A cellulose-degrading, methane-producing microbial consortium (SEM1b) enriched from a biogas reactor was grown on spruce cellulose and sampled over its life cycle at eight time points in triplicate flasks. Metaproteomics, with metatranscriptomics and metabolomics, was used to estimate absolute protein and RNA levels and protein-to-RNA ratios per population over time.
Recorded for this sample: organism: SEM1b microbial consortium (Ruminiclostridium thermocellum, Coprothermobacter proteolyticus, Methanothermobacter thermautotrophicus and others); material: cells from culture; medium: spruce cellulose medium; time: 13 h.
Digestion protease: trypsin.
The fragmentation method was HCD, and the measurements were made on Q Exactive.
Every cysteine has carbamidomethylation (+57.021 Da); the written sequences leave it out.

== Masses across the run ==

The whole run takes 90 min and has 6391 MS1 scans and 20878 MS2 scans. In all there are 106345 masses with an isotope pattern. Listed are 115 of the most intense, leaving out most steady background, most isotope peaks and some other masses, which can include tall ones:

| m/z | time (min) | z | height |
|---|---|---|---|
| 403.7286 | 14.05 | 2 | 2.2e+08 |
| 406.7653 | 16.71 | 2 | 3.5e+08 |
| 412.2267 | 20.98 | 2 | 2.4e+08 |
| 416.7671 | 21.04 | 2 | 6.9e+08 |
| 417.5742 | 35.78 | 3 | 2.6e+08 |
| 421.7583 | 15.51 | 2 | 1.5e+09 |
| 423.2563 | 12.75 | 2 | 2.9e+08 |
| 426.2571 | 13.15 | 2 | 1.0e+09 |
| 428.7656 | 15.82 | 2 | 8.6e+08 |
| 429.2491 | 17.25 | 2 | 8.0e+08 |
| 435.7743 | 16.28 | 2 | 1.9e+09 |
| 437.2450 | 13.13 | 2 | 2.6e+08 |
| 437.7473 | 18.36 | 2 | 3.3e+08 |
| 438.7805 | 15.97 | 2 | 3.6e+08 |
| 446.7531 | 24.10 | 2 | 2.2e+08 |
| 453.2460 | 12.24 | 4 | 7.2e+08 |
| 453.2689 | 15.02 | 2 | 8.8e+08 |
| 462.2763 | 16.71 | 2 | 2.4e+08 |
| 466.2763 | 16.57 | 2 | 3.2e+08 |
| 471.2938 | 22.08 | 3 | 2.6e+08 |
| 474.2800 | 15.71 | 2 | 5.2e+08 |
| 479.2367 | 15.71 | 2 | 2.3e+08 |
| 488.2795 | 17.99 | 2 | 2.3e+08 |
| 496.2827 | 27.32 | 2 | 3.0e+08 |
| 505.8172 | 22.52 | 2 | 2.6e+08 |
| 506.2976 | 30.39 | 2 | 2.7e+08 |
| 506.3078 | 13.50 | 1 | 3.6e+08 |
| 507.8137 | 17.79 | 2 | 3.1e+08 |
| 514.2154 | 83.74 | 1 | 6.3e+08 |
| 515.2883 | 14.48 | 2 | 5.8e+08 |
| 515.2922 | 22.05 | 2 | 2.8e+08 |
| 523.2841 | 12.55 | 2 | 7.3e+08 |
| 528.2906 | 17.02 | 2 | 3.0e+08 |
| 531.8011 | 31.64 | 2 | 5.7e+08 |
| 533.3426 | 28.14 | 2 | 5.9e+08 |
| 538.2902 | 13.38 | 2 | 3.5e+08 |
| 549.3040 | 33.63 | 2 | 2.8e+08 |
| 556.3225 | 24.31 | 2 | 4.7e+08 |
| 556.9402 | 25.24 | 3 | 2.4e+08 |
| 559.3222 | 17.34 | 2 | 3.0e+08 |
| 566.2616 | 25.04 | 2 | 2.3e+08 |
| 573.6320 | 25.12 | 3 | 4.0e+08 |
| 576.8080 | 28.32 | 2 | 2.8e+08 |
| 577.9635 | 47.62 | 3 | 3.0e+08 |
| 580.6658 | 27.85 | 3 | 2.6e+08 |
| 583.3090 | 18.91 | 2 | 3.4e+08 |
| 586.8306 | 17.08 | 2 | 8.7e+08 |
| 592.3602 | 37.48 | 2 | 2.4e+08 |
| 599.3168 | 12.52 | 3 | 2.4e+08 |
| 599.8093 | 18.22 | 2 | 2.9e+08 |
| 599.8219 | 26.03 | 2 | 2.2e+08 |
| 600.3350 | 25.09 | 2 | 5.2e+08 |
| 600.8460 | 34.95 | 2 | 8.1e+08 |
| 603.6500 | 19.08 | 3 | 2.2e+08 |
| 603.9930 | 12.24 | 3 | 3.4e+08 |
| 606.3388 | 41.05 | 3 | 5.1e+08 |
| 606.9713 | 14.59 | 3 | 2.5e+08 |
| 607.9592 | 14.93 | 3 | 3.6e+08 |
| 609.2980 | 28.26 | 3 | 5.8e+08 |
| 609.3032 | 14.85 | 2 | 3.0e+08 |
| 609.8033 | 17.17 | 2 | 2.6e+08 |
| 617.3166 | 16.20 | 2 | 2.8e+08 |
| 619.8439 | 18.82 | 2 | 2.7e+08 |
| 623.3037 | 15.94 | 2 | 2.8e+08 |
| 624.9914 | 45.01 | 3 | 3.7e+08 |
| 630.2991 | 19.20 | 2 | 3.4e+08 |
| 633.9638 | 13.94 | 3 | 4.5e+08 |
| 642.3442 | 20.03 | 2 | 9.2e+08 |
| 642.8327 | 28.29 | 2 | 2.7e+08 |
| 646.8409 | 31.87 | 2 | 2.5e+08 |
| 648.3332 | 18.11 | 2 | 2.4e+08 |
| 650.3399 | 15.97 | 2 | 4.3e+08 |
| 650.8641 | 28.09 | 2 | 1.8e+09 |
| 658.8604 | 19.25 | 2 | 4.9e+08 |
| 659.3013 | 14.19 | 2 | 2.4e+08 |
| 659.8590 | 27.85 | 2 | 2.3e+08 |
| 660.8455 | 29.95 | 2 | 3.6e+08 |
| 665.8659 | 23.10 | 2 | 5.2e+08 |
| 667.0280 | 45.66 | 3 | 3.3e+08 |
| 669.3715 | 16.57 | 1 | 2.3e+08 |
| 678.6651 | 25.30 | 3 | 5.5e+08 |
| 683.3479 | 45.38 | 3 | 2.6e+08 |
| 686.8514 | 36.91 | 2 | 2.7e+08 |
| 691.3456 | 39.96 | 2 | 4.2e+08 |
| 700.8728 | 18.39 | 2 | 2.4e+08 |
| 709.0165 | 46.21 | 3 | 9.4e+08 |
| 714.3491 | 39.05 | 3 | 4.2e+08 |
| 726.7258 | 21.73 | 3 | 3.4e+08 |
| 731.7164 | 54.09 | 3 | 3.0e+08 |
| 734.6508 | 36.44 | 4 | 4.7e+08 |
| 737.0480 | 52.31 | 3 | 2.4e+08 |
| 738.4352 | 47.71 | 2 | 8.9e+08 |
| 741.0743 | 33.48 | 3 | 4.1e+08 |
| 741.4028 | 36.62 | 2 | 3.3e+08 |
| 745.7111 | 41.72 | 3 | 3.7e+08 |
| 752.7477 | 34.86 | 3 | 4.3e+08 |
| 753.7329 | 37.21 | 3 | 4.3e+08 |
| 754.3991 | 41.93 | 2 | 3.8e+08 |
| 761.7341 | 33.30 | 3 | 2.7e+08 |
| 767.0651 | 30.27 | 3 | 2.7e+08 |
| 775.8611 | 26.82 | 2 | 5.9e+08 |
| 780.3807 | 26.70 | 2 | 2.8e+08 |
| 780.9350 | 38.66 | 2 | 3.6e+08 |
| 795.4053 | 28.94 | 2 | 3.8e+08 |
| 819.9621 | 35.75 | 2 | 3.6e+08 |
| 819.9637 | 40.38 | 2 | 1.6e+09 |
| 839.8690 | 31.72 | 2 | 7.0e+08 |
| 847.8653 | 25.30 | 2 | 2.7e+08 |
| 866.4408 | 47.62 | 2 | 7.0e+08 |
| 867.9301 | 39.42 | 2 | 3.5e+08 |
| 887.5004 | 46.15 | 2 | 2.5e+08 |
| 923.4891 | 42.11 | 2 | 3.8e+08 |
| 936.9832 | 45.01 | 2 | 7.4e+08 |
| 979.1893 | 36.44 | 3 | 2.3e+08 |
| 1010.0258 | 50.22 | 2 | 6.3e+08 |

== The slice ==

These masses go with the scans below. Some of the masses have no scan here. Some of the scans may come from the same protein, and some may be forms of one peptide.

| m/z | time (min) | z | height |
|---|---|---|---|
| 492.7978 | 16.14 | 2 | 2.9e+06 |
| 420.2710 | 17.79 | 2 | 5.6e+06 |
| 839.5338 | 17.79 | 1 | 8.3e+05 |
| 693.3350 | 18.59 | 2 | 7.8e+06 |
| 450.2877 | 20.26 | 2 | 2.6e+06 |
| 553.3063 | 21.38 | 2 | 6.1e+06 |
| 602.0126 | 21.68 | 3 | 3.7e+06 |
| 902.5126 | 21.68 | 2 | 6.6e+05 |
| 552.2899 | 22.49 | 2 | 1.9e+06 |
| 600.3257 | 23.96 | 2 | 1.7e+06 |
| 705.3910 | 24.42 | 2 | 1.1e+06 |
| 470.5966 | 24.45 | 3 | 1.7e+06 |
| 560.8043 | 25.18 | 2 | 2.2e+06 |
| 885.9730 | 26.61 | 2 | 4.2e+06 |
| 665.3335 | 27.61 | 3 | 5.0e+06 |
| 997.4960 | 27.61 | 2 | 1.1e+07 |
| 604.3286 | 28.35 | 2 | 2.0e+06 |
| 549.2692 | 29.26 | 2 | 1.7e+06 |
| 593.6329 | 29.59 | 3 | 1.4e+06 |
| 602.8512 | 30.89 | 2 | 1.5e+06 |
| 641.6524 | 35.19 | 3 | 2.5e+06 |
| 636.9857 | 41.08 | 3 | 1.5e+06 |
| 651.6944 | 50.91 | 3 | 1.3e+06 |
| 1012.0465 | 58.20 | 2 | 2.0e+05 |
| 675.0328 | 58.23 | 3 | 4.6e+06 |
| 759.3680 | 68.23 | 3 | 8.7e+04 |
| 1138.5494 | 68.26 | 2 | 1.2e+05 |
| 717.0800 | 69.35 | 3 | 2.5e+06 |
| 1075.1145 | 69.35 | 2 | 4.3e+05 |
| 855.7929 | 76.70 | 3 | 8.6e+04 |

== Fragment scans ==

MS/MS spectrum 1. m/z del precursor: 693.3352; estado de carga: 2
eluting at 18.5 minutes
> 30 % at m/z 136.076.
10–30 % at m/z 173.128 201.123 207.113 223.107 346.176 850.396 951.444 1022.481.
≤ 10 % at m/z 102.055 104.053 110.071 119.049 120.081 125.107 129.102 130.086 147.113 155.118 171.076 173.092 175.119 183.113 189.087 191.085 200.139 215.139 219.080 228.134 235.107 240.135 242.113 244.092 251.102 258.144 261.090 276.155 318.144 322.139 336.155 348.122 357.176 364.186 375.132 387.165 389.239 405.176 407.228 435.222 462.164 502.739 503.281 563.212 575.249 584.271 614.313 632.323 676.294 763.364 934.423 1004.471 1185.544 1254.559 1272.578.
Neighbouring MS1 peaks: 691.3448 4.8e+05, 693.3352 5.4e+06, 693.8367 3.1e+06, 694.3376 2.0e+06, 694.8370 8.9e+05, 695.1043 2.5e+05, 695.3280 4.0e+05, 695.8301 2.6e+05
Proposed sequence: LSYATSMENIKE (99%)
Fragment annotation: y2 (276.155) | y3 (389.239) | y4 (503.281) | y5 (632.323) | y6 (763.364) | y7 (850.396) | y8 (951.444) | y9 (1022.481) | y10 (1185.544) | y11 (1272.578) | b2 (201.123) | b3 (364.186) | b4 (435.222) | y2-H2O (258.144) | y5-H2O (614.313) | y8-NH3 (934.423) | y9-H2O (1004.471) | y9-H2O 2+ (502.739) | y10-H2O 2+ (584.271) | y11-H2O (1254.559) | b2-H2O (183.113) | b3-H2O (346.176) | a2 (173.128) | a4 (407.228) | internal TS-H2O (171.076) | internal AT (173.092) | internal TS (189.087) | internal SM-CO (191.085) | internal NI-CO (200.139) | internal YA-CO (207.113) | internal SM (219.080) | internal SY-CO (223.107) | internal NI (228.134) | internal YA (235.107) | internal EN (244.092) | internal SY (251.102) | internal ME (261.090) | internal YAT-H2O (318.144) | internal SYA (322.139) | internal YAT (336.155) | internal SME (348.122) | internal ENI (357.176) | internal MEN (375.132) | internal SMEN (462.164) | immonium E (102.055) | immonium M (104.053) | immonium Y (136.076)

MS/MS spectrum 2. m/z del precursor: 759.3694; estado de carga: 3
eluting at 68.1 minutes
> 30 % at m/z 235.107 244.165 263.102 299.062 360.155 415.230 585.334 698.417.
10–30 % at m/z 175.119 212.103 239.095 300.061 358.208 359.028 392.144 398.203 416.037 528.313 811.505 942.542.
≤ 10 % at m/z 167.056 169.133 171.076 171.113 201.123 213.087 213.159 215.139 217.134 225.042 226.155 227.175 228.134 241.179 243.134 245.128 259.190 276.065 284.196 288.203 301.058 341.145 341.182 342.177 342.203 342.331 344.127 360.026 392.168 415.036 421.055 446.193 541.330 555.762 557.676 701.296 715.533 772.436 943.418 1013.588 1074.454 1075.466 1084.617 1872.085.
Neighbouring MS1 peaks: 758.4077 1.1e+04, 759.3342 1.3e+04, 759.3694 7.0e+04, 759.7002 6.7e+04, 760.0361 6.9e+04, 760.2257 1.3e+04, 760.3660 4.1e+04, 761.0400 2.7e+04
Proposed sequence: DFEPFDPNETAAMILGIGNPK (99%)
Fragment annotation: y2 (244.165) | y3 (358.208) | y4 (415.230) | y5 (528.313) | y6 (585.334) | y7 (698.417) | y8 (811.505) | y9 (942.542) | y10 (1013.588) | y11 (1084.617) | b2 (263.102) | b3 (392.144) | y2-H2O (226.155) | y3-NH3 (341.182) | y4-NH3 (398.203) | a2 (235.107) | internal LG (171.113) | internal PN (212.103) | internal DP (213.087) | internal PF-CO (217.134) | internal IL (227.175) | internal GIG (228.134) | internal PF (245.128) | internal ILG (284.196) | internal PNE (341.145) | internal GIGN (342.177) | internal PFD (360.155)

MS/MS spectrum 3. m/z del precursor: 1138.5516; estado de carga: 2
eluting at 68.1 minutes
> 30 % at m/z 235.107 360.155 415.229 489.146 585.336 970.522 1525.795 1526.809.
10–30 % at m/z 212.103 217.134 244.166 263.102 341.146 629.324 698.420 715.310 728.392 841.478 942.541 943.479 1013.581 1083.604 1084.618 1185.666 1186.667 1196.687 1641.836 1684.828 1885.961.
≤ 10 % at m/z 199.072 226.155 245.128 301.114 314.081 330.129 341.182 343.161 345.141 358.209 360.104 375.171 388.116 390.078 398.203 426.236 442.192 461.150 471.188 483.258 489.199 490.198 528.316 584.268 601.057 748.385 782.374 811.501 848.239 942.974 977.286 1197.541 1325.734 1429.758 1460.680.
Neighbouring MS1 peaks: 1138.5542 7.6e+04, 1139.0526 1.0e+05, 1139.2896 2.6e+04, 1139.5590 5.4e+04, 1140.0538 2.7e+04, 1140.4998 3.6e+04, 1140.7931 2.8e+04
The same neutral mass as scan 2, at another charge and at about the same time. The peaks in common include scan 2's y4, y5, y6, y7, y8, y9, y10 and y11.
Proposed sequence: DFEPFDPNETAAMILGIGNPK (99%)
Fragment annotation: y2 (244.166) | y3 (358.209) | y4 (415.229) | y5 (528.316) | y6 (585.336) | y7 (698.420) | y8 (811.501) | y9 (942.541) | y10 (1013.581) | y11 (1084.618) | y12 (1185.666) | y15 (1525.795) | y18 2+ (942.974) | b2 (263.102) | b4 (489.199) | y2-H2O (226.155) | y3-NH3 (341.182) | y4-NH3 (398.203) | b4-H2O (471.188) | a2 (235.107) | internal PNE (341.146) | internal NET (345.141) | internal PFD (360.155) | internal TAAM (375.171) | internal PNET (442.192) | internal PNETAA (584.268) | y15 M+1 (1526.809)

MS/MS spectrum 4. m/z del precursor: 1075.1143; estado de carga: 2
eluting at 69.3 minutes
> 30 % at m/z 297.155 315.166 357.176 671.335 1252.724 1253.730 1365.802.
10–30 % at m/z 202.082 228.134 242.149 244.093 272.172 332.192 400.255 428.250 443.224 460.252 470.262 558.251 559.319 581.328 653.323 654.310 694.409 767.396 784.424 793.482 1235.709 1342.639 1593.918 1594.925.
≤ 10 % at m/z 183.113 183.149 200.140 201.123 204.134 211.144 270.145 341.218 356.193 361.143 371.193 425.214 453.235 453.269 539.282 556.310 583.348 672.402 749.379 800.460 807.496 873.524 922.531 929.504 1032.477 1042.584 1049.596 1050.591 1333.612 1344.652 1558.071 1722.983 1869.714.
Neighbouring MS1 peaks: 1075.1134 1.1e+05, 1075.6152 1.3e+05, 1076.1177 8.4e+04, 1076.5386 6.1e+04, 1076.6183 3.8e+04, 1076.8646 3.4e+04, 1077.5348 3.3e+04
Proposed sequence: ISNIQDILPLLEQIVQQGK (99%)
Fragment annotation: y2 (204.134) | y3 (332.192) | y4 (460.252) | y5 (559.319) | y6 (672.402) | y7 (800.460) | y8 (929.504) | y9 (1042.584) | y11 (1252.724) | y12 (1365.802) | y14 (1593.918) | b2 (201.123) | b3 (315.166) | b4 (428.250) | b5 (556.310) | b6 (671.335) | b7 (784.424) | y4-NH3 (443.224) | b2-H2O (183.113) | b3-H2O (297.155) | b5-NH3 (539.282) | b6-H2O (653.323) | b6-NH3 (654.310) | b7-NH3 (767.396) | a4 (400.255) | internal LP-CO (183.149) | internal NI-CO (200.140) | internal SN (202.082) | internal LP (211.144) | internal NI (228.134) | internal IQ (242.149) | internal QD (244.093) | internal QIV (341.218) | internal NIQ (356.193) | internal IQD (357.176) | internal LEQ (371.193) | internal PLLE (453.269) | internal IQDI (470.262) | internal PLLEQ (581.328) | internal PLLEQI (694.409) | y11 M+1 (1253.730) | y14 M+1 (1594.925)

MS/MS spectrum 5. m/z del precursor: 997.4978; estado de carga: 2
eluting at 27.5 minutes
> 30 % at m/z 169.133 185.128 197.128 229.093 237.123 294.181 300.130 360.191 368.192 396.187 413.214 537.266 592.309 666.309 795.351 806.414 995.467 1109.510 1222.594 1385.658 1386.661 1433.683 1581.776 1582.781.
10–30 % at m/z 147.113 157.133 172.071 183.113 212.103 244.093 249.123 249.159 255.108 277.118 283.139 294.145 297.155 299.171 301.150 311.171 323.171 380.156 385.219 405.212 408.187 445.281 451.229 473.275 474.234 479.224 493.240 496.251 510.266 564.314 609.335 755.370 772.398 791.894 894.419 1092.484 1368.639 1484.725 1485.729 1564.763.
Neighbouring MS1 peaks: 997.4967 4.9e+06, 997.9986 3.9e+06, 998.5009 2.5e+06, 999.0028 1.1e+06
Proposed sequence: IAGGVPVYINTNEEENFK (90%)
Fragment annotation: y1 (147.113) | y2 (294.181) | y4 (537.266) | y5 (666.309) | y6 (795.351) | b2 (185.128) | b4 (299.171) | a2 (157.133)

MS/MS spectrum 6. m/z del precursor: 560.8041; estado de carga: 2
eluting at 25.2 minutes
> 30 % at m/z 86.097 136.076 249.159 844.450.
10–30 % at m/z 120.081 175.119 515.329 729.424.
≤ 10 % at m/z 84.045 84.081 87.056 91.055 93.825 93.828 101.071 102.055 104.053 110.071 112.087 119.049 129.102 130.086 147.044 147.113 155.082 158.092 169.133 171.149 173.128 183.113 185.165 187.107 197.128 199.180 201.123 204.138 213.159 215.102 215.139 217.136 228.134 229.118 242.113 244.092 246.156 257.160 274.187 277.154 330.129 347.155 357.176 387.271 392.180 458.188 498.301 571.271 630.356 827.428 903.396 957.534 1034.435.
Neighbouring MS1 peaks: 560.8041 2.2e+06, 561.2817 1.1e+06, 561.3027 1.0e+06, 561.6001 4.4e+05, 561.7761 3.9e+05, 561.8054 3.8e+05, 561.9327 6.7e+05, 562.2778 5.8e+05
Proposed sequence: YIDVDQLVR (99%)
Fragment annotation: y1 (175.119) | y2 (274.187) | y3 (387.271) | y4 (515.329) | y5 (630.356) | y6 (729.424) | y7 (844.450) | y8 (957.534) | b2 (277.154) | b3 (392.180) | y1-NH3 (158.092) | y2-NH3 (257.160) | y4-NH3 (498.301) | y7-NH3 (827.428) | a2 (249.159) | internal LV-CO (185.165) | internal DV-CO (187.107) | internal ID-CO (201.123) | internal LV (213.159) | internal DV (215.102) | internal ID (229.118) | internal DQ (244.092) | internal DVD (330.129) | internal DQL (357.176) | internal DVDQ (458.188) | immonium Q-NH3 (84.045) | immonium L/I (86.097) | immonium Q (101.071) | immonium R-NH3 (112.087) | immonium Y (136.076)

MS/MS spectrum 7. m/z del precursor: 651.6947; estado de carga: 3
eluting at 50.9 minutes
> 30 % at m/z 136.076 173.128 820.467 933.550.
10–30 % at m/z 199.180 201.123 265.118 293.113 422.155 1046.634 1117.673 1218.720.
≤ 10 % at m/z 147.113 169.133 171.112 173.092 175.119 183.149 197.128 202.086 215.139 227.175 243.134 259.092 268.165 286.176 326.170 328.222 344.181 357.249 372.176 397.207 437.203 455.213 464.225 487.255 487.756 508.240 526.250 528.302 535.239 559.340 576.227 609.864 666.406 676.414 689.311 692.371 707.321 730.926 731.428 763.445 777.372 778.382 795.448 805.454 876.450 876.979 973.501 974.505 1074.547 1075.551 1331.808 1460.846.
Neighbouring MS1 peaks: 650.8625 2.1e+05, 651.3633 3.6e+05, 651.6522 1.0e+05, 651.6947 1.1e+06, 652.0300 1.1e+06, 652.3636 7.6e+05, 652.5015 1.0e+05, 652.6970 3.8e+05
Proposed sequence: TVYEELTALLGSYRPLK (99%)
Fragment annotation: y1 (147.113) | y3 (357.249) | y5 (676.414) | y6 (763.445) | y7 (820.467) | y8 (933.550) | y9 (1046.634) | y10 (1117.673) | y10 2+ (559.340) | y11 (1218.720) | y11 2+ (609.864) | y12 (1331.808) | y12 2+ (666.406) | y13 (1460.846) | y13 2+ (730.926) | y14 2+ (795.448) | y15 2+ (876.979) | b2 (201.123) | a2 (173.128) | internal LG (171.112) | internal TA (173.092) | internal LT-H2O (197.128) | internal LT (215.139) | internal EL (243.134) | internal EE (259.092) | internal YE-CO (265.118) | internal LTA-H2O (268.165) | internal LTA (286.176) | internal YE (293.113) | internal ELT-H2O (326.170) | internal ELT (344.181) | internal EEL (372.176) | internal YEE (422.155) | internal GSYR (464.225) | internal YEEL (535.239) | immonium Y (136.076) | y13 2+ M+1 (731.428)
Probably co-isolated: LITPVAMEEGLK [z=2] - b2 (227.175) | b3 (328.222) | y8 (876.450) | y9 (973.501) | y10 (1074.547)

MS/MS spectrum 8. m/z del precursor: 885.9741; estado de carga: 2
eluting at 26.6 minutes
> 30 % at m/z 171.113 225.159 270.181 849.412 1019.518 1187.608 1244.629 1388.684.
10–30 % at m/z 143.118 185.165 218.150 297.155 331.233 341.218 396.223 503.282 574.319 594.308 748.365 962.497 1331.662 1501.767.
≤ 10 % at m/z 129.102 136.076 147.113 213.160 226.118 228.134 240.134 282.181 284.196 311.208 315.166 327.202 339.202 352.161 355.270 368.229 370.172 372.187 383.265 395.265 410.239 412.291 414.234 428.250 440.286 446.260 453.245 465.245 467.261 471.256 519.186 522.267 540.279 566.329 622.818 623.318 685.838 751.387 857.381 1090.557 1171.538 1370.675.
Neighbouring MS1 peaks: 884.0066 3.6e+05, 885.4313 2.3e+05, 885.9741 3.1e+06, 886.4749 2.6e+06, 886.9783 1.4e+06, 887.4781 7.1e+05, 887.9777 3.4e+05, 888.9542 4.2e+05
Proposed sequence: VAVIGSGPAGLTCAADLAK (99%)
Fragment annotation: y1 (147.113) | y2 (218.150) | y3 (331.233) | y4 (446.260) | y7 (748.365) | y8 (849.412) | y9 (962.497) | y10 (1019.518) | y11 (1090.557) | y12 (1187.608) | y12 2+ (594.308) | y13 (1244.629) | y13 2+ (622.818) | y14 (1331.662) | y15 (1388.684) | y16 (1501.767) | y16 2+ (751.387) | b2 (171.113) | b3 (270.181) | b4 (383.265) | b5 (440.286) | y1-H2O (129.102) | y4-H2O (428.250) | y15-H2O (1370.675) | y15-H2O 2+ (685.838) | b7-H2O (566.329) | a2 (143.118) | a4 (355.270) | a5 (412.291) | internal VI-CO (185.165) | internal VI (213.160) | internal GPA (226.118) | internal AVI (284.196) | internal IGSG (315.166) | internal PAGL (339.202) | internal AVIG (341.218) | y13 2+ M+1 (623.318)

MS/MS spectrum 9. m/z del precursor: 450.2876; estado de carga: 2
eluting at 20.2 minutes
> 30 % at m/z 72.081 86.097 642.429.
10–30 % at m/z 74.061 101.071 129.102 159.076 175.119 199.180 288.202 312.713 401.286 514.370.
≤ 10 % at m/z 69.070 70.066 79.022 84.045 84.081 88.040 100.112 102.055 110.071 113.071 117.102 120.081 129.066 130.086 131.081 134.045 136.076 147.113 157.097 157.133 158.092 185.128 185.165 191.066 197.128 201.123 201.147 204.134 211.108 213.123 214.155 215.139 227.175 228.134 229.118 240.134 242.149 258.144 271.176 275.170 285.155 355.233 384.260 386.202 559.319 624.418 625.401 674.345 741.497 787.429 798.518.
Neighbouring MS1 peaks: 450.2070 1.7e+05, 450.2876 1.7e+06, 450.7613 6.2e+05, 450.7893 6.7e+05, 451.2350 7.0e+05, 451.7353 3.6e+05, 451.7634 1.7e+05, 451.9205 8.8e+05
Proposed sequence: TGVQIILR (99%)
Fragment annotation: y1 (175.119) | y2 (288.202) | y3 (401.286) | y4 (514.370) | y5 (642.429) | y6 (741.497) | y7 (798.518) | b2 (159.076) | b3 (258.144) | b4 (386.202) | y1-NH3 (158.092) | y2-NH3 (271.176) | y3-NH3 (384.260) | y5-NH3 (625.401) | b3-H2O (240.134) | a1 (74.061) | a2 (131.081) | internal GV-CO (129.102) | internal GV (157.097) | internal II-CO (199.180) | internal QI-CO (214.155) | internal II (227.175) | internal VQ (228.134) | internal QI (242.149) | internal GVQ (285.155) | internal QII (355.233) | immonium V (72.081) | immonium Q-NH3 (84.045) | immonium L/I (86.097) | immonium Q (101.071)

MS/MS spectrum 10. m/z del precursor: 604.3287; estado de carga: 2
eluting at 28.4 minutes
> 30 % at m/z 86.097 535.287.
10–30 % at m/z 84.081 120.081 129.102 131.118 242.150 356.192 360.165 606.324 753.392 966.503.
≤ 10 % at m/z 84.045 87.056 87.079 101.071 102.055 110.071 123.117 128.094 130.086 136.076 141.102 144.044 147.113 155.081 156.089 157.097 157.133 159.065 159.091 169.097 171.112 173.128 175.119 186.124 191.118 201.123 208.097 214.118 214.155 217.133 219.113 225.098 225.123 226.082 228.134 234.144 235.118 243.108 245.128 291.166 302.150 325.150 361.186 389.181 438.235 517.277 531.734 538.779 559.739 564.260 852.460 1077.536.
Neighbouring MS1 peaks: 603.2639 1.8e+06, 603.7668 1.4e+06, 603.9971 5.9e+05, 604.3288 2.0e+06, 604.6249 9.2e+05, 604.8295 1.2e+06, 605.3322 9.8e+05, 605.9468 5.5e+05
Proposed sequence: IQNVFAPFGSK (99%)
Fragment annotation: y1 (147.113) | y2 (234.144) | y3 (291.166) | y4 (438.235) | y5 (535.287) | y6 (606.324) | y7 (753.392) | y8 (852.460) | y9 (966.503) | b2 (242.150) | b3 (356.192) | y1-H2O (129.102) | y1-NH3 (130.086) | y5-H2O (517.277) | y10-NH3 (1077.536) | y10-H2O 2+ (538.779) | b2-NH3 (225.123) | a2 (214.155) | internal AP-CO (141.102) | internal AP (169.097) | internal NV-CO (186.124) | internal FA-CO (191.118) | internal NV (214.118) | internal PF-CO (217.133) | internal FA (219.113) | internal QN (243.108) | internal PF (245.128) | internal PFG (302.150) | internal NVF (361.186) | internal PFGS (389.181) | immonium Q-NH3 (84.045) | immonium K-NH3 (84.081) | immonium L/I (86.097) | immonium N (87.056) | immonium Q (101.071) | immonium F (120.081)

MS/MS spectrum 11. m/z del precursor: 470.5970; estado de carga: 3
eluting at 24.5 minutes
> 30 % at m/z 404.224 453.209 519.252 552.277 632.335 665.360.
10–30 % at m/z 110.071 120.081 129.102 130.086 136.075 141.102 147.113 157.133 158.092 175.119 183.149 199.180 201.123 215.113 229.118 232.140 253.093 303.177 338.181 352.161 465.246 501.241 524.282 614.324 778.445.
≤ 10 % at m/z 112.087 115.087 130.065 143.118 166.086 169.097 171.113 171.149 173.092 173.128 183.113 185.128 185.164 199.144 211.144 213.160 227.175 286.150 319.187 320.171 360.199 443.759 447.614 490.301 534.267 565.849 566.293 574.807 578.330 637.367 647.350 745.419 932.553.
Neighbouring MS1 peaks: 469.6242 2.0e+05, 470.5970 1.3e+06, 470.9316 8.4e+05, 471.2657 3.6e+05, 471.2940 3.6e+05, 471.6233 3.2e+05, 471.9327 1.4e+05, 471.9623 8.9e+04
Proposed sequence: SLHDVLILDTAGR (99%)
Fragment annotation: y1 (175.119) | y2 (232.140) | y3 (303.177) | y4 (404.224) | y5 (519.252) | y6 (632.335) | y7 (745.419) | b2 (201.123) | b3 (338.181) | b4 (453.209) | b5 (552.277) | b6 (665.360) | b7 (778.445) | y1-NH3 (158.092) | y2-NH3 (215.113) | y3-NH3 (286.150) | y5-H2O (501.241) | y6-H2O (614.324) | b2-H2O (183.113) | b3-H2O (320.171) | b5-H2O (534.267) | b6-H2O (647.350) | a2 (173.128) | a5 (524.282) | a6 (637.367) | internal TA (173.092) | internal VL-CO (185.164) | internal LI-CO (199.180) | internal VL (213.160) | internal LI (227.175) | internal LD (229.118) | internal HD (253.093) | internal HDV (352.161) | internal LHDV (465.246) | immonium H (110.071) | immonium R-NH3 (112.087)

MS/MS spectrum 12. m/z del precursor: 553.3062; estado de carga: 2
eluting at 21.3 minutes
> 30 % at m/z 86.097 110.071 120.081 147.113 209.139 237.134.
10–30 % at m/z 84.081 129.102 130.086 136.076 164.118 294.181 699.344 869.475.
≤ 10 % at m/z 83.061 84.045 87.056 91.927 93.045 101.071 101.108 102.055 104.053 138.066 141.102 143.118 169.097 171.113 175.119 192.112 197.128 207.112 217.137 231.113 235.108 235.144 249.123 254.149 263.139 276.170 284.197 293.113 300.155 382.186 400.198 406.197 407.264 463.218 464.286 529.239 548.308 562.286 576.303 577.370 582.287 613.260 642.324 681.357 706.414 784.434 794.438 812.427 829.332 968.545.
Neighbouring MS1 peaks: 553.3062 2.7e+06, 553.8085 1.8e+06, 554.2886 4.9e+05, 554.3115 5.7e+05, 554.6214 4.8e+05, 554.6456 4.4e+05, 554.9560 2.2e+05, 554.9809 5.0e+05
Proposed sequence: unidentified

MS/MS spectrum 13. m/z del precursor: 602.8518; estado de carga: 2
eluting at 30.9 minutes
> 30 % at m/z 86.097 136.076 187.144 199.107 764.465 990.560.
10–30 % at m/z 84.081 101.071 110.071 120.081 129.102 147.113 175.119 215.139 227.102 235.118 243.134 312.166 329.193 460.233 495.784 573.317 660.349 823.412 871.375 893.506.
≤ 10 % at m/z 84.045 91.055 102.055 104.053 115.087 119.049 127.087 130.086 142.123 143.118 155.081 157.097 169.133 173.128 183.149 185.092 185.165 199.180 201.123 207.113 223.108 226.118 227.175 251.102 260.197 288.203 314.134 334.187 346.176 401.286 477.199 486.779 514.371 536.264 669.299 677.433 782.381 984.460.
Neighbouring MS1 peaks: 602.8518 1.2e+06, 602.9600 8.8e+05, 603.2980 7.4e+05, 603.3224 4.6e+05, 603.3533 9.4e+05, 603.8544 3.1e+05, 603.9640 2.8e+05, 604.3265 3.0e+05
Proposed sequence: TIPESYILLR (99%)
Fragment annotation: y1 (175.119) | y2 (288.203) | y3 (401.286) | y4 (514.371) | y5 (677.433) | y6 (764.465) | y7 (893.506) | y8 (990.560) | y8 2+ (495.784) | b2 (215.139) | y8-H2O 2+ (486.779) | a2 (187.144) | internal PE-CO (199.107) | internal IL-CO (199.180) | internal SY-CO (223.108) | internal PE (227.102) | internal IL (227.175) | internal SY (251.102) | internal PES (314.134) | internal PESY (477.199) | immonium E-H2O (84.045) | immonium L/I (86.097) | immonium E (102.055) | immonium Y (136.076)

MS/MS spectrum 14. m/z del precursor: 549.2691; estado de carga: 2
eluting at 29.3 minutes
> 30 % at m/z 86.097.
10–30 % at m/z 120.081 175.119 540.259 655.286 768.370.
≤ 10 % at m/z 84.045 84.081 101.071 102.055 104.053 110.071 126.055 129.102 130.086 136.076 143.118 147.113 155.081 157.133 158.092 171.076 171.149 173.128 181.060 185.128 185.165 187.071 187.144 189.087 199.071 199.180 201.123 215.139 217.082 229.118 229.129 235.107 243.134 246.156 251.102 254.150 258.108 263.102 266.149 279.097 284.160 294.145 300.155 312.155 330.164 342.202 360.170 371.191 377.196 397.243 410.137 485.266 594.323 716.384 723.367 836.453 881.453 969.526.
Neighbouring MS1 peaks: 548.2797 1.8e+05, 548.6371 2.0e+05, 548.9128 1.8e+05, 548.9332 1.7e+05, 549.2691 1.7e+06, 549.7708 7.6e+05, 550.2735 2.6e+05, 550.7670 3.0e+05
Proposed sequence: ESLIDYMAR (99%)
Fragment annotation: y1 (175.119) | y2 (246.156) | y3 (377.196) | y4 (540.259) | y5 (655.286) | y6 (768.370) | y7 (881.453) | b2 (217.082) | b3 (330.164) | y1-NH3 (158.092) | y2-NH3 (229.129) | y3-NH3 (360.170) | b2-H2O (199.071) | b3-H2O (312.155) | a1 (102.055) | a2 (189.087) | internal SL-CO (173.128) | internal SL (201.123) | internal ID (229.118) | internal DY-CO (251.102) | internal DY (279.097) | internal LID (342.202) | internal DYM (410.137) | immonium E-H2O (84.045) | immonium L/I (86.097) | immonium M (104.053) | immonium Y (136.076)

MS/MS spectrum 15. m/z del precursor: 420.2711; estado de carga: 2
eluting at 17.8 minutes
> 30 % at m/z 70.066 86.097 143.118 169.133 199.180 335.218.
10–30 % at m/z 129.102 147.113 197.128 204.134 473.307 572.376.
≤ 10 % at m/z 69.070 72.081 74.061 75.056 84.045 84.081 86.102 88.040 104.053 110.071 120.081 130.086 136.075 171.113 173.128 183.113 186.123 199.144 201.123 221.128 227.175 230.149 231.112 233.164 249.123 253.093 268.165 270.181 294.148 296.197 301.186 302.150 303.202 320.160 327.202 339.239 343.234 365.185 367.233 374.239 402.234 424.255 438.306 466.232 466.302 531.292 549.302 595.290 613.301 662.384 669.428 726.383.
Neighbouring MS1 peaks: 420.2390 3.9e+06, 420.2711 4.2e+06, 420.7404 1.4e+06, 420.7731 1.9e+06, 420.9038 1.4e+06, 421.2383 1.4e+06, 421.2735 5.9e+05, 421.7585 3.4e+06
Proposed sequence: GIPVVAVGK (99%)
Fragment annotation: y1 (147.113) | y2 (204.134) | y3 (303.202) | y4 (374.239) | y5 (473.307) | y6 (572.376) | y7 (669.428) | y7 2+ (335.218) | b2 (171.113) | b3 (268.165) | b4 (367.233) | b5 (466.302) | y1-H2O (129.102) | y1-NH3 (130.086) | y2-H2O (186.123) | a2 (143.118) | a4 (339.239) | a5 (438.306) | internal PV-CO (169.133) | internal PV (197.128) | internal VV (199.144) | internal VVA (270.181) | internal PVV (296.197) | internal VAVG (327.202) | immonium P (70.066) | immonium V (72.081) | immonium K-NH3 (84.081) | immonium L/I (86.097)

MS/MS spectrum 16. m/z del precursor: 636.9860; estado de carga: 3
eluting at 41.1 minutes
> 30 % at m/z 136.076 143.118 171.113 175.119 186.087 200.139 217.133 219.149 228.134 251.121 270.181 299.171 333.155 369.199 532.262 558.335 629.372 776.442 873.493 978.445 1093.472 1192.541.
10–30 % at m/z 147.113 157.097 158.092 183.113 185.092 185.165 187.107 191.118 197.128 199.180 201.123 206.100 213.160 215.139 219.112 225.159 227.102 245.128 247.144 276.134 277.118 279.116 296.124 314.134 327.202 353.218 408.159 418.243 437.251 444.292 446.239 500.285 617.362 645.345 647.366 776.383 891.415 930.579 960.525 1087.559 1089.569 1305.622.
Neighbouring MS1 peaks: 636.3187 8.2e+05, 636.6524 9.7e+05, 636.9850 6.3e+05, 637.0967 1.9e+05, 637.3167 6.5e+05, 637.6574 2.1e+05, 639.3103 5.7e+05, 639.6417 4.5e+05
Proposed sequence: GLVFANLVDSDMIYGHR as its M+2 isotope (55%) or GLVFAN[Deamidated]LVDSDMIYGHR as its M+1 isotope (45%)
Fragment annotation, assuming the first: y1 (175.119) | y3 (369.199) | y4 (532.262) | y5 (645.345) | y6 (776.383) | y7 (891.415) | y8 (978.445) | y9 (1093.472) | y10 (1192.541) | y11 (1305.622) | b2 (171.113) | b3 (270.181) | y1-NH3 (158.092) | a2 (143.118) | internal ANL (299.171) | internal NLV (327.202) | internal FAN (333.155) | internal FANL (446.239) | immonium Y (136.076)

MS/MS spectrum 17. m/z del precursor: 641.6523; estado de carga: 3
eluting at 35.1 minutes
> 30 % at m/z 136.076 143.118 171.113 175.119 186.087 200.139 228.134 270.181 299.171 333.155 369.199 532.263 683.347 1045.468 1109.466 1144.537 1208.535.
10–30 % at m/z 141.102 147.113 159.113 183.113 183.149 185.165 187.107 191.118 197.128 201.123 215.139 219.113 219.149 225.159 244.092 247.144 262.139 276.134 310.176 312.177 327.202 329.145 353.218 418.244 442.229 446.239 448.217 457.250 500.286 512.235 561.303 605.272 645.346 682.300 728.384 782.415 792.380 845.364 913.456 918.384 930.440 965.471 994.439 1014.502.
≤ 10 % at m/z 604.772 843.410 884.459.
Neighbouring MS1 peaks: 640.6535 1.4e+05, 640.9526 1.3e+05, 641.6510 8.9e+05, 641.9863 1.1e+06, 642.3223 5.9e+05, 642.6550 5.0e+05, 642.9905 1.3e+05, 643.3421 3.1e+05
Proposed sequence: GLVFANLVDSDM[Oxidation]IYGHR (99%)
Fragment annotation: y1 (175.119) | y2 (312.177) | y3 (369.199) | y4 (532.263) | y5 (645.346) | y6 (792.380) | y8 (994.439) | y9 (1109.466) | y10 (1208.535) | y10 2+ (604.772) | b2 (171.113) | b3 (270.181) | y6-CH4SO (728.384) | y7-CH4SO (843.410) | y8-CH4SO (930.440) | y9-CH4SO (1045.468) | y10-CH4SO (1144.537) | a2 (143.118) | internal ANL (299.171) | internal NLV (327.202) | internal FAN (333.155) | internal NLVD (442.229) | internal FANL (446.239) | immonium Y (136.076) | y10 2+ M+1 (605.272)

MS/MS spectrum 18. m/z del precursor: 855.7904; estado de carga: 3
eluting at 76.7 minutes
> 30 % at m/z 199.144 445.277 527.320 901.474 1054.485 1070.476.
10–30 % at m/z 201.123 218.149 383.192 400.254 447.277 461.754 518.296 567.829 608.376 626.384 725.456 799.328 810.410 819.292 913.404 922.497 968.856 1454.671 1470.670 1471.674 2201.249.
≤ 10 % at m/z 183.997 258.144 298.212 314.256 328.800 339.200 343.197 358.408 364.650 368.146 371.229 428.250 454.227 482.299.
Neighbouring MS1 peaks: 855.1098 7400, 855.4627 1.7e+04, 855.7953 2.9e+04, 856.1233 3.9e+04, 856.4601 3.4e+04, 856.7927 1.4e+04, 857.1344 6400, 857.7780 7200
Proposed sequence: QLNPQEVLLVVDAMLGQEAANIAK as its M+1 isotope (55%) or something unlisted (45%)
Fragment annotation: y2 (218.149) | y4 (445.277) | y9 (901.474) | b8 (922.497) | y2-NH3 (201.123) | y4-NH3 (428.250)

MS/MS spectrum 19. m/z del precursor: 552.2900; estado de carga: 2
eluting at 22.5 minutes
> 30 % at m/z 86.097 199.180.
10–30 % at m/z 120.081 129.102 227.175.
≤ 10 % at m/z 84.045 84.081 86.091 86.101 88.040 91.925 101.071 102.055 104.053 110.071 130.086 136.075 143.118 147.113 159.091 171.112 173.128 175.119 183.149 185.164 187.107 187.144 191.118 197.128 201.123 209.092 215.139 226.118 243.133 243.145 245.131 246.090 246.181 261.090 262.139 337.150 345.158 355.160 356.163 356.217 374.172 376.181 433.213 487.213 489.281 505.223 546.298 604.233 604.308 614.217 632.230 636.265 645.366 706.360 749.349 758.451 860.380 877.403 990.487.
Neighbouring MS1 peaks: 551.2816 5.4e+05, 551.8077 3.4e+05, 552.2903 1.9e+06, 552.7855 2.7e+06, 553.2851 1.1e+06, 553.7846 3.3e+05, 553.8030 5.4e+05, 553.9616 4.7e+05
Proposed sequence: ILGTDDGWVK (99%)
Fragment annotation: y1 (147.113) | y2 (246.181) | y4 (489.281) | y5 (604.308) | y8 (877.403) | y9 (990.487) | b2 (227.175) | y1-H2O (129.102) | y1-NH3 (130.086) | y8-NH3 (860.380) | a2 (199.180) | internal LG-CO (143.118) | internal LG (171.112) | immonium K-NH3 (84.081) | immonium L/I (86.097) | immonium D (88.040) | immonium W (159.091)

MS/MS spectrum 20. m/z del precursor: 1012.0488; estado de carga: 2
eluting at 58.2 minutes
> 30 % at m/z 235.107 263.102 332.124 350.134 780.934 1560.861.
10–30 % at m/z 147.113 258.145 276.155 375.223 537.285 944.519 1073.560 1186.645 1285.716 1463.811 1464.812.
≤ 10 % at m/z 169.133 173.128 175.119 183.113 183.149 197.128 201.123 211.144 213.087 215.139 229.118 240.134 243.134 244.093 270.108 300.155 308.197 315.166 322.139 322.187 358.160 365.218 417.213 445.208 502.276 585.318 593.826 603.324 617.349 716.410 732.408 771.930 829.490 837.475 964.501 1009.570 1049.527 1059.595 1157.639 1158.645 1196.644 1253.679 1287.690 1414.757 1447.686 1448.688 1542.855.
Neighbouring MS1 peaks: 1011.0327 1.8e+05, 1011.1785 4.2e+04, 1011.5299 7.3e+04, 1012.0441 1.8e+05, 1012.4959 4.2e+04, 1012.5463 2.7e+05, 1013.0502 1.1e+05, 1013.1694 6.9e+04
Proposed sequence: DFSLPPLGHTILDELVEK (90%)
Fragment annotation: y1 (147.113) | y2 (276.155) | y3 (375.223) | y5 (617.349) | y9 (1059.595) | y10 (1196.644) | y11 (1253.679) | y13 (1463.811) | y13 2+ (732.408) | y14 (1560.861) | y14 2+ (780.934) | y15 2+ (837.475) | b2 (263.102) | b3 (350.134) | y2-H2O (258.145) | y14-H2O (1542.855) | y14-H2O 2+ (771.930) | b3-H2O (332.124) | b4-H2O (445.208) | a2 (235.107) | a3 (322.139) | internal SL-CO (173.128) | internal SL-H2O (183.113) | internal LP-CO (183.149) | internal TI-H2O (197.128) | internal SL (201.123) | internal LP (211.144) | internal TI (215.139) | internal LD (229.118) | internal EL (243.134) | internal LPP (308.197) | internal LDE (358.160) | internal PPLG (365.218) | internal PPLGH (502.276) | internal PPLGHT (603.324) | y13 M+1 (1464.812)

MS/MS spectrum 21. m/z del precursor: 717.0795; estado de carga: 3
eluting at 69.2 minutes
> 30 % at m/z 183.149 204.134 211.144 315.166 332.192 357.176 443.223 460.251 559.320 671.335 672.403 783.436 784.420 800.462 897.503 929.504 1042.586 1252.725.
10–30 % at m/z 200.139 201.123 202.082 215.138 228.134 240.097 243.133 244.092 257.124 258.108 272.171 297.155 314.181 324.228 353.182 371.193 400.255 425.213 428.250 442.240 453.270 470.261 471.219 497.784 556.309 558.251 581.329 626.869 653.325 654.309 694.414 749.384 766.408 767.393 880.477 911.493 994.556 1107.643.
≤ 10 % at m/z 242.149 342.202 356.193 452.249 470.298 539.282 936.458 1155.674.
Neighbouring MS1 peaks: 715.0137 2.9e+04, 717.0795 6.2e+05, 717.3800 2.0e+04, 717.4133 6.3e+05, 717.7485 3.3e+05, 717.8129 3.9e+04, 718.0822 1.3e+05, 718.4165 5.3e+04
Same neutral mass as scan 4, in a different charge state and at about the same time. Shared peaks include that scan's y3, y4, y5, y6, y7, y8, y9 and y11.
Proposed sequence: ISNIQDILPLLEQIVQQGK (99%)
Fragment annotation: y2 (204.134) | y3 (332.192) | y4 (460.251) | y5 (559.320) | y6 (672.403) | y7 (800.462) | y8 (929.504) | y9 (1042.586) | y10 (1155.674) | y11 (1252.725) | y11 2+ (626.869) | b2 (201.123) | b3 (315.166) | b4 (428.250) | b5 (556.309) | b6 (671.335) | b7 (784.420) | b8 (897.503) | b9 (994.556) | b10 (1107.643) | y3-H2O (314.181) | y4-H2O (442.240) | y4-NH3 (443.223) | y7-NH3 (783.436) | y8-H2O (911.493) | b3-H2O (297.155) | b5-NH3 (539.282) | b6-H2O (653.325) | b6-NH3 (654.309) | b7-H2O (766.408) | b7-NH3 (767.393) | b8-NH3 (880.477) | a4 (400.255) | internal LP-CO (183.149) | internal NI-CO (200.139) | internal SN (202.082) | internal LP (211.144) | internal LE-CO (215.138) | internal NI (228.134) | internal EQ-H2O (240.097) | internal IQ (242.149) | internal LE (243.133) | internal QD (244.092) | internal QQ (257.124) | internal EQ (258.108) | internal ILP (324.228) | internal DIL (342.202) | internal LEQ-H2O (353.182) | internal NIQ (356.193) | internal IQD (357.176) | internal LEQ (371.193) | internal PLLE (453.270) | internal IQDI (470.261) | internal NIQD (471.219) | internal PLLEQ (581.329) | internal PLLEQI (694.414)

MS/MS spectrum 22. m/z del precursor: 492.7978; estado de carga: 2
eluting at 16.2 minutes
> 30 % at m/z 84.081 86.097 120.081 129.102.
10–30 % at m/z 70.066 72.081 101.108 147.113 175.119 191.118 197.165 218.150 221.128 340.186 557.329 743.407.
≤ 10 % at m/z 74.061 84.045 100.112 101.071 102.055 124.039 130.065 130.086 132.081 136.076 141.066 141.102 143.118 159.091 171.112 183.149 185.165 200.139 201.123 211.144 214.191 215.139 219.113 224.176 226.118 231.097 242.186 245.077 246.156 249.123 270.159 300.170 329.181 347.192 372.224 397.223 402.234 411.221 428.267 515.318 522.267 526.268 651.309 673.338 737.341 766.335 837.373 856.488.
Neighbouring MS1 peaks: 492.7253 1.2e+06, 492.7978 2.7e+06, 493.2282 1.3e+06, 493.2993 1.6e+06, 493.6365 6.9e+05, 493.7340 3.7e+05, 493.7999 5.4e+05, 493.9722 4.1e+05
Proposed sequence: KIWPIEAK (99%)
Fragment annotation: y1 (147.113) | y2 (218.150) | y3 (347.192) | y5 (557.329) | y6 (743.407) | y7 (856.488) | b2 (242.186) | b3 (428.267) | y1-H2O (129.102) | y1-NH3 (130.086) | y2-H2O (200.139) | y2-NH3 (201.123) | y3-H2O (329.181) | y5-H2O 2+ (270.159) | b2-H2O (224.176) | a1 (101.108) | a2 (214.191) | internal PIE (340.186) | internal IWP (397.223) | internal PIEA (411.221) | internal WPIE (526.268) | immonium P (70.066) | immonium E-H2O (84.045) | immonium K-NH3 (84.081) | immonium L/I (86.097) | immonium E (102.055) | immonium W (159.091)

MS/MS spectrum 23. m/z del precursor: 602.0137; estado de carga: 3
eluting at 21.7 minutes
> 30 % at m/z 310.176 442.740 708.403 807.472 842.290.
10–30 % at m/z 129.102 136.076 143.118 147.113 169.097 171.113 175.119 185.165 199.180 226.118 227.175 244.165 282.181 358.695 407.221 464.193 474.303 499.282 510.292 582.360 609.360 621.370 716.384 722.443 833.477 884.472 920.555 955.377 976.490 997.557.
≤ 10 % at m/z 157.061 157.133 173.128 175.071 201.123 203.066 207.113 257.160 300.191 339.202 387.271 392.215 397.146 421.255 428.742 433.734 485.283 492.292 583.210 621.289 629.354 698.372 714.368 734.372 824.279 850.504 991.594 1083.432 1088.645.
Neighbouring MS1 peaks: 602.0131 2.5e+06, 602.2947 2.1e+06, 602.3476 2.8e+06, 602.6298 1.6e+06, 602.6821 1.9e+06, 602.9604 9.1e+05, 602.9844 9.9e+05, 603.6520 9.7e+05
Proposed sequence: AVLHAHSPALVSFSIVR (99%)
Fragment annotation: y1 (175.119) | y3 (387.271) | y4 (474.303) | y5 (621.370) | y6 (708.403) | y7 (807.472) | y8 (920.555) | y9 (991.594) | y10 (1088.645) | b2 (171.113) | b4 (421.255) | b5 (492.292) | b6 (629.354) | b7 (716.384) | b7 2+ (358.695) | b8 2+ (407.221) | b9 (884.472) | b9 2+ (442.740) | b10 (997.557) | b10 2+ (499.282) | y2-NH3 (257.160) | b7-H2O (698.372) | b9-H2O 2+ (433.734) | a2 (143.118) | internal PA (169.097) | internal SI-CO (173.128) | internal SI (201.123) | internal PAL (282.181) | internal LVS (300.191)

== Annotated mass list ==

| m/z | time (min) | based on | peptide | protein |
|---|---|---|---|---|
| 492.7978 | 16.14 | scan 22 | KIWPIEAK | mtaD |
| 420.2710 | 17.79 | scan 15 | GIPVVAVGK | deoB |
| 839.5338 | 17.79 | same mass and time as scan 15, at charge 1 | GIPVVAVGK | deoB |
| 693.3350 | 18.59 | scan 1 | LSYATSMENIKE | Aminotransferase (A0A1H2Y8P3) |
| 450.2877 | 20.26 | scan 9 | TGVQIILR | groEL |
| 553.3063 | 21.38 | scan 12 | unknown | - |
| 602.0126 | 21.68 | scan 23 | AVLHAHSPALVSFSIVR | fucA |
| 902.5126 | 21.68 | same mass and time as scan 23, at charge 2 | AVLHAHSPALVSFSIVR | fucA |
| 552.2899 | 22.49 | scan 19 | ILGTDDGWVK | NADPH-dependent glutamate synthase (L7VLN6) |
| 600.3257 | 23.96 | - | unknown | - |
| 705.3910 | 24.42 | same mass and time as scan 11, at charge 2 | SLHDVLILDTAGR | signal-recognition-particle GTPase (B5Y8E9) |
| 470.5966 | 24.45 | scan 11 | SLHDVLILDTAGR | signal-recognition-particle GTPase (B5Y8E9) |
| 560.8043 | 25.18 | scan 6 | YIDVDQLVR | fucA |
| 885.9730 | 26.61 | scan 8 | VAVIGSGPAGLTCAADLAK | NADPH-dependent glutamate synthase (L7VLN6) |
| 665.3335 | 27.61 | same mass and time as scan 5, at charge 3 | IAGGVPVYINTNEEENFK | Aminotransferase (A0A1H2Y8P3) |
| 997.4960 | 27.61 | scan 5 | IAGGVPVYINTNEEENFK | Aminotransferase (A0A1H2Y8P3) |
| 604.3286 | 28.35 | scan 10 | IQNVFAPFGSK | signal-recognition-particle GTPase (B5Y8E9) |
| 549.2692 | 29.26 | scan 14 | ESLIDYMAR | signal-recognition-particle GTPase (B5Y8E9) |
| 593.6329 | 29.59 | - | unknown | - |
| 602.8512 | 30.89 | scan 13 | TIPESYILLR | fucA |
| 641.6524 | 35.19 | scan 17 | GLVFANLVDSDM[Oxidation]IYGHR | deoB |
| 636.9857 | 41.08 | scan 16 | GLVFANLVDSDMIYGHR as its M+2 isotope (uncertain) | deoB |
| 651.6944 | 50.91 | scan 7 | TVYEELTALLGSYRPLK | signal-recognition-particle GTPase (B5Y8E9) |
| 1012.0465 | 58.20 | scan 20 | DFSLPPLGHTILDELVEK | deoB |
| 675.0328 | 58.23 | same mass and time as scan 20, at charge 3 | DFSLPPLGHTILDELVEK | deoB |
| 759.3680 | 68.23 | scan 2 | DFEPFDPNETAAMILGIGNPK | signal-recognition-particle GTPase (B5Y8E9) |
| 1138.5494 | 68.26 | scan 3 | DFEPFDPNETAAMILGIGNPK | signal-recognition-particle GTPase (B5Y8E9) |
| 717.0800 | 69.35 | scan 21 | ISNIQDILPLLEQIVQQGK | groEL |
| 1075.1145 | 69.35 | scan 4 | ISNIQDILPLLEQIVQQGK | groEL |
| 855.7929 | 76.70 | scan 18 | QLNPQEVLLVVDAMLGQEAANIAK as its M+1 isotope (uncertain) | signal-recognition-particle GTPase (B5Y8E9), if the peptide is right |

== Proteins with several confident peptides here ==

- Scans 1 and 5: 2 peptides of Aminotransferase (SAMN05660923_01551, A0A1H2Y8P3, Tepidimicrobium xylanilyticum). These scans cover residues 135-152 and 374-385 of its 397 residues.
- Scans 2, 3, 7, 10, 11 and 14: 5 peptides of signal-recognition-particle GTPase (COPRO5265_0698, B5Y8E9, Coprothermobacter proteolyticus). These scans cover residues 9-19, 75-91, 176-188, 275-295 and 337-345 of its 434 residues. Scan 18 may belong here too.
- Scans 4, 9 and 21: 2 peptides of Chaperonin GroEL (groEL, P48212, Acetivibrio thermocellus). These scans cover residues 225-243 and 437-444 of its 541 residues.
- Scans 6, 13 and 23: 3 peptides of L-fuculose phosphate aldolase FucA (fucA, L7VR51, Thermoclostridium stercorarium). These scans cover residues 92-108, 272-280 and 334-343 of its 429 residues.
- Scans 8 and 19: 2 peptides of NADPH-dependent glutamate synthase (Cst_c05270, L7VLN6, Thermoclostridium stercorarium). These scans cover residues 143-161 and 344-353 of its 465 residues.
- Scans 15, 16, 17 and 20: 3 peptides of Phosphopentomutase (deoB, B5Y8P0, Coprothermobacter proteolyticus). These scans cover residues 212-238 and 275-291 of its 393 residues.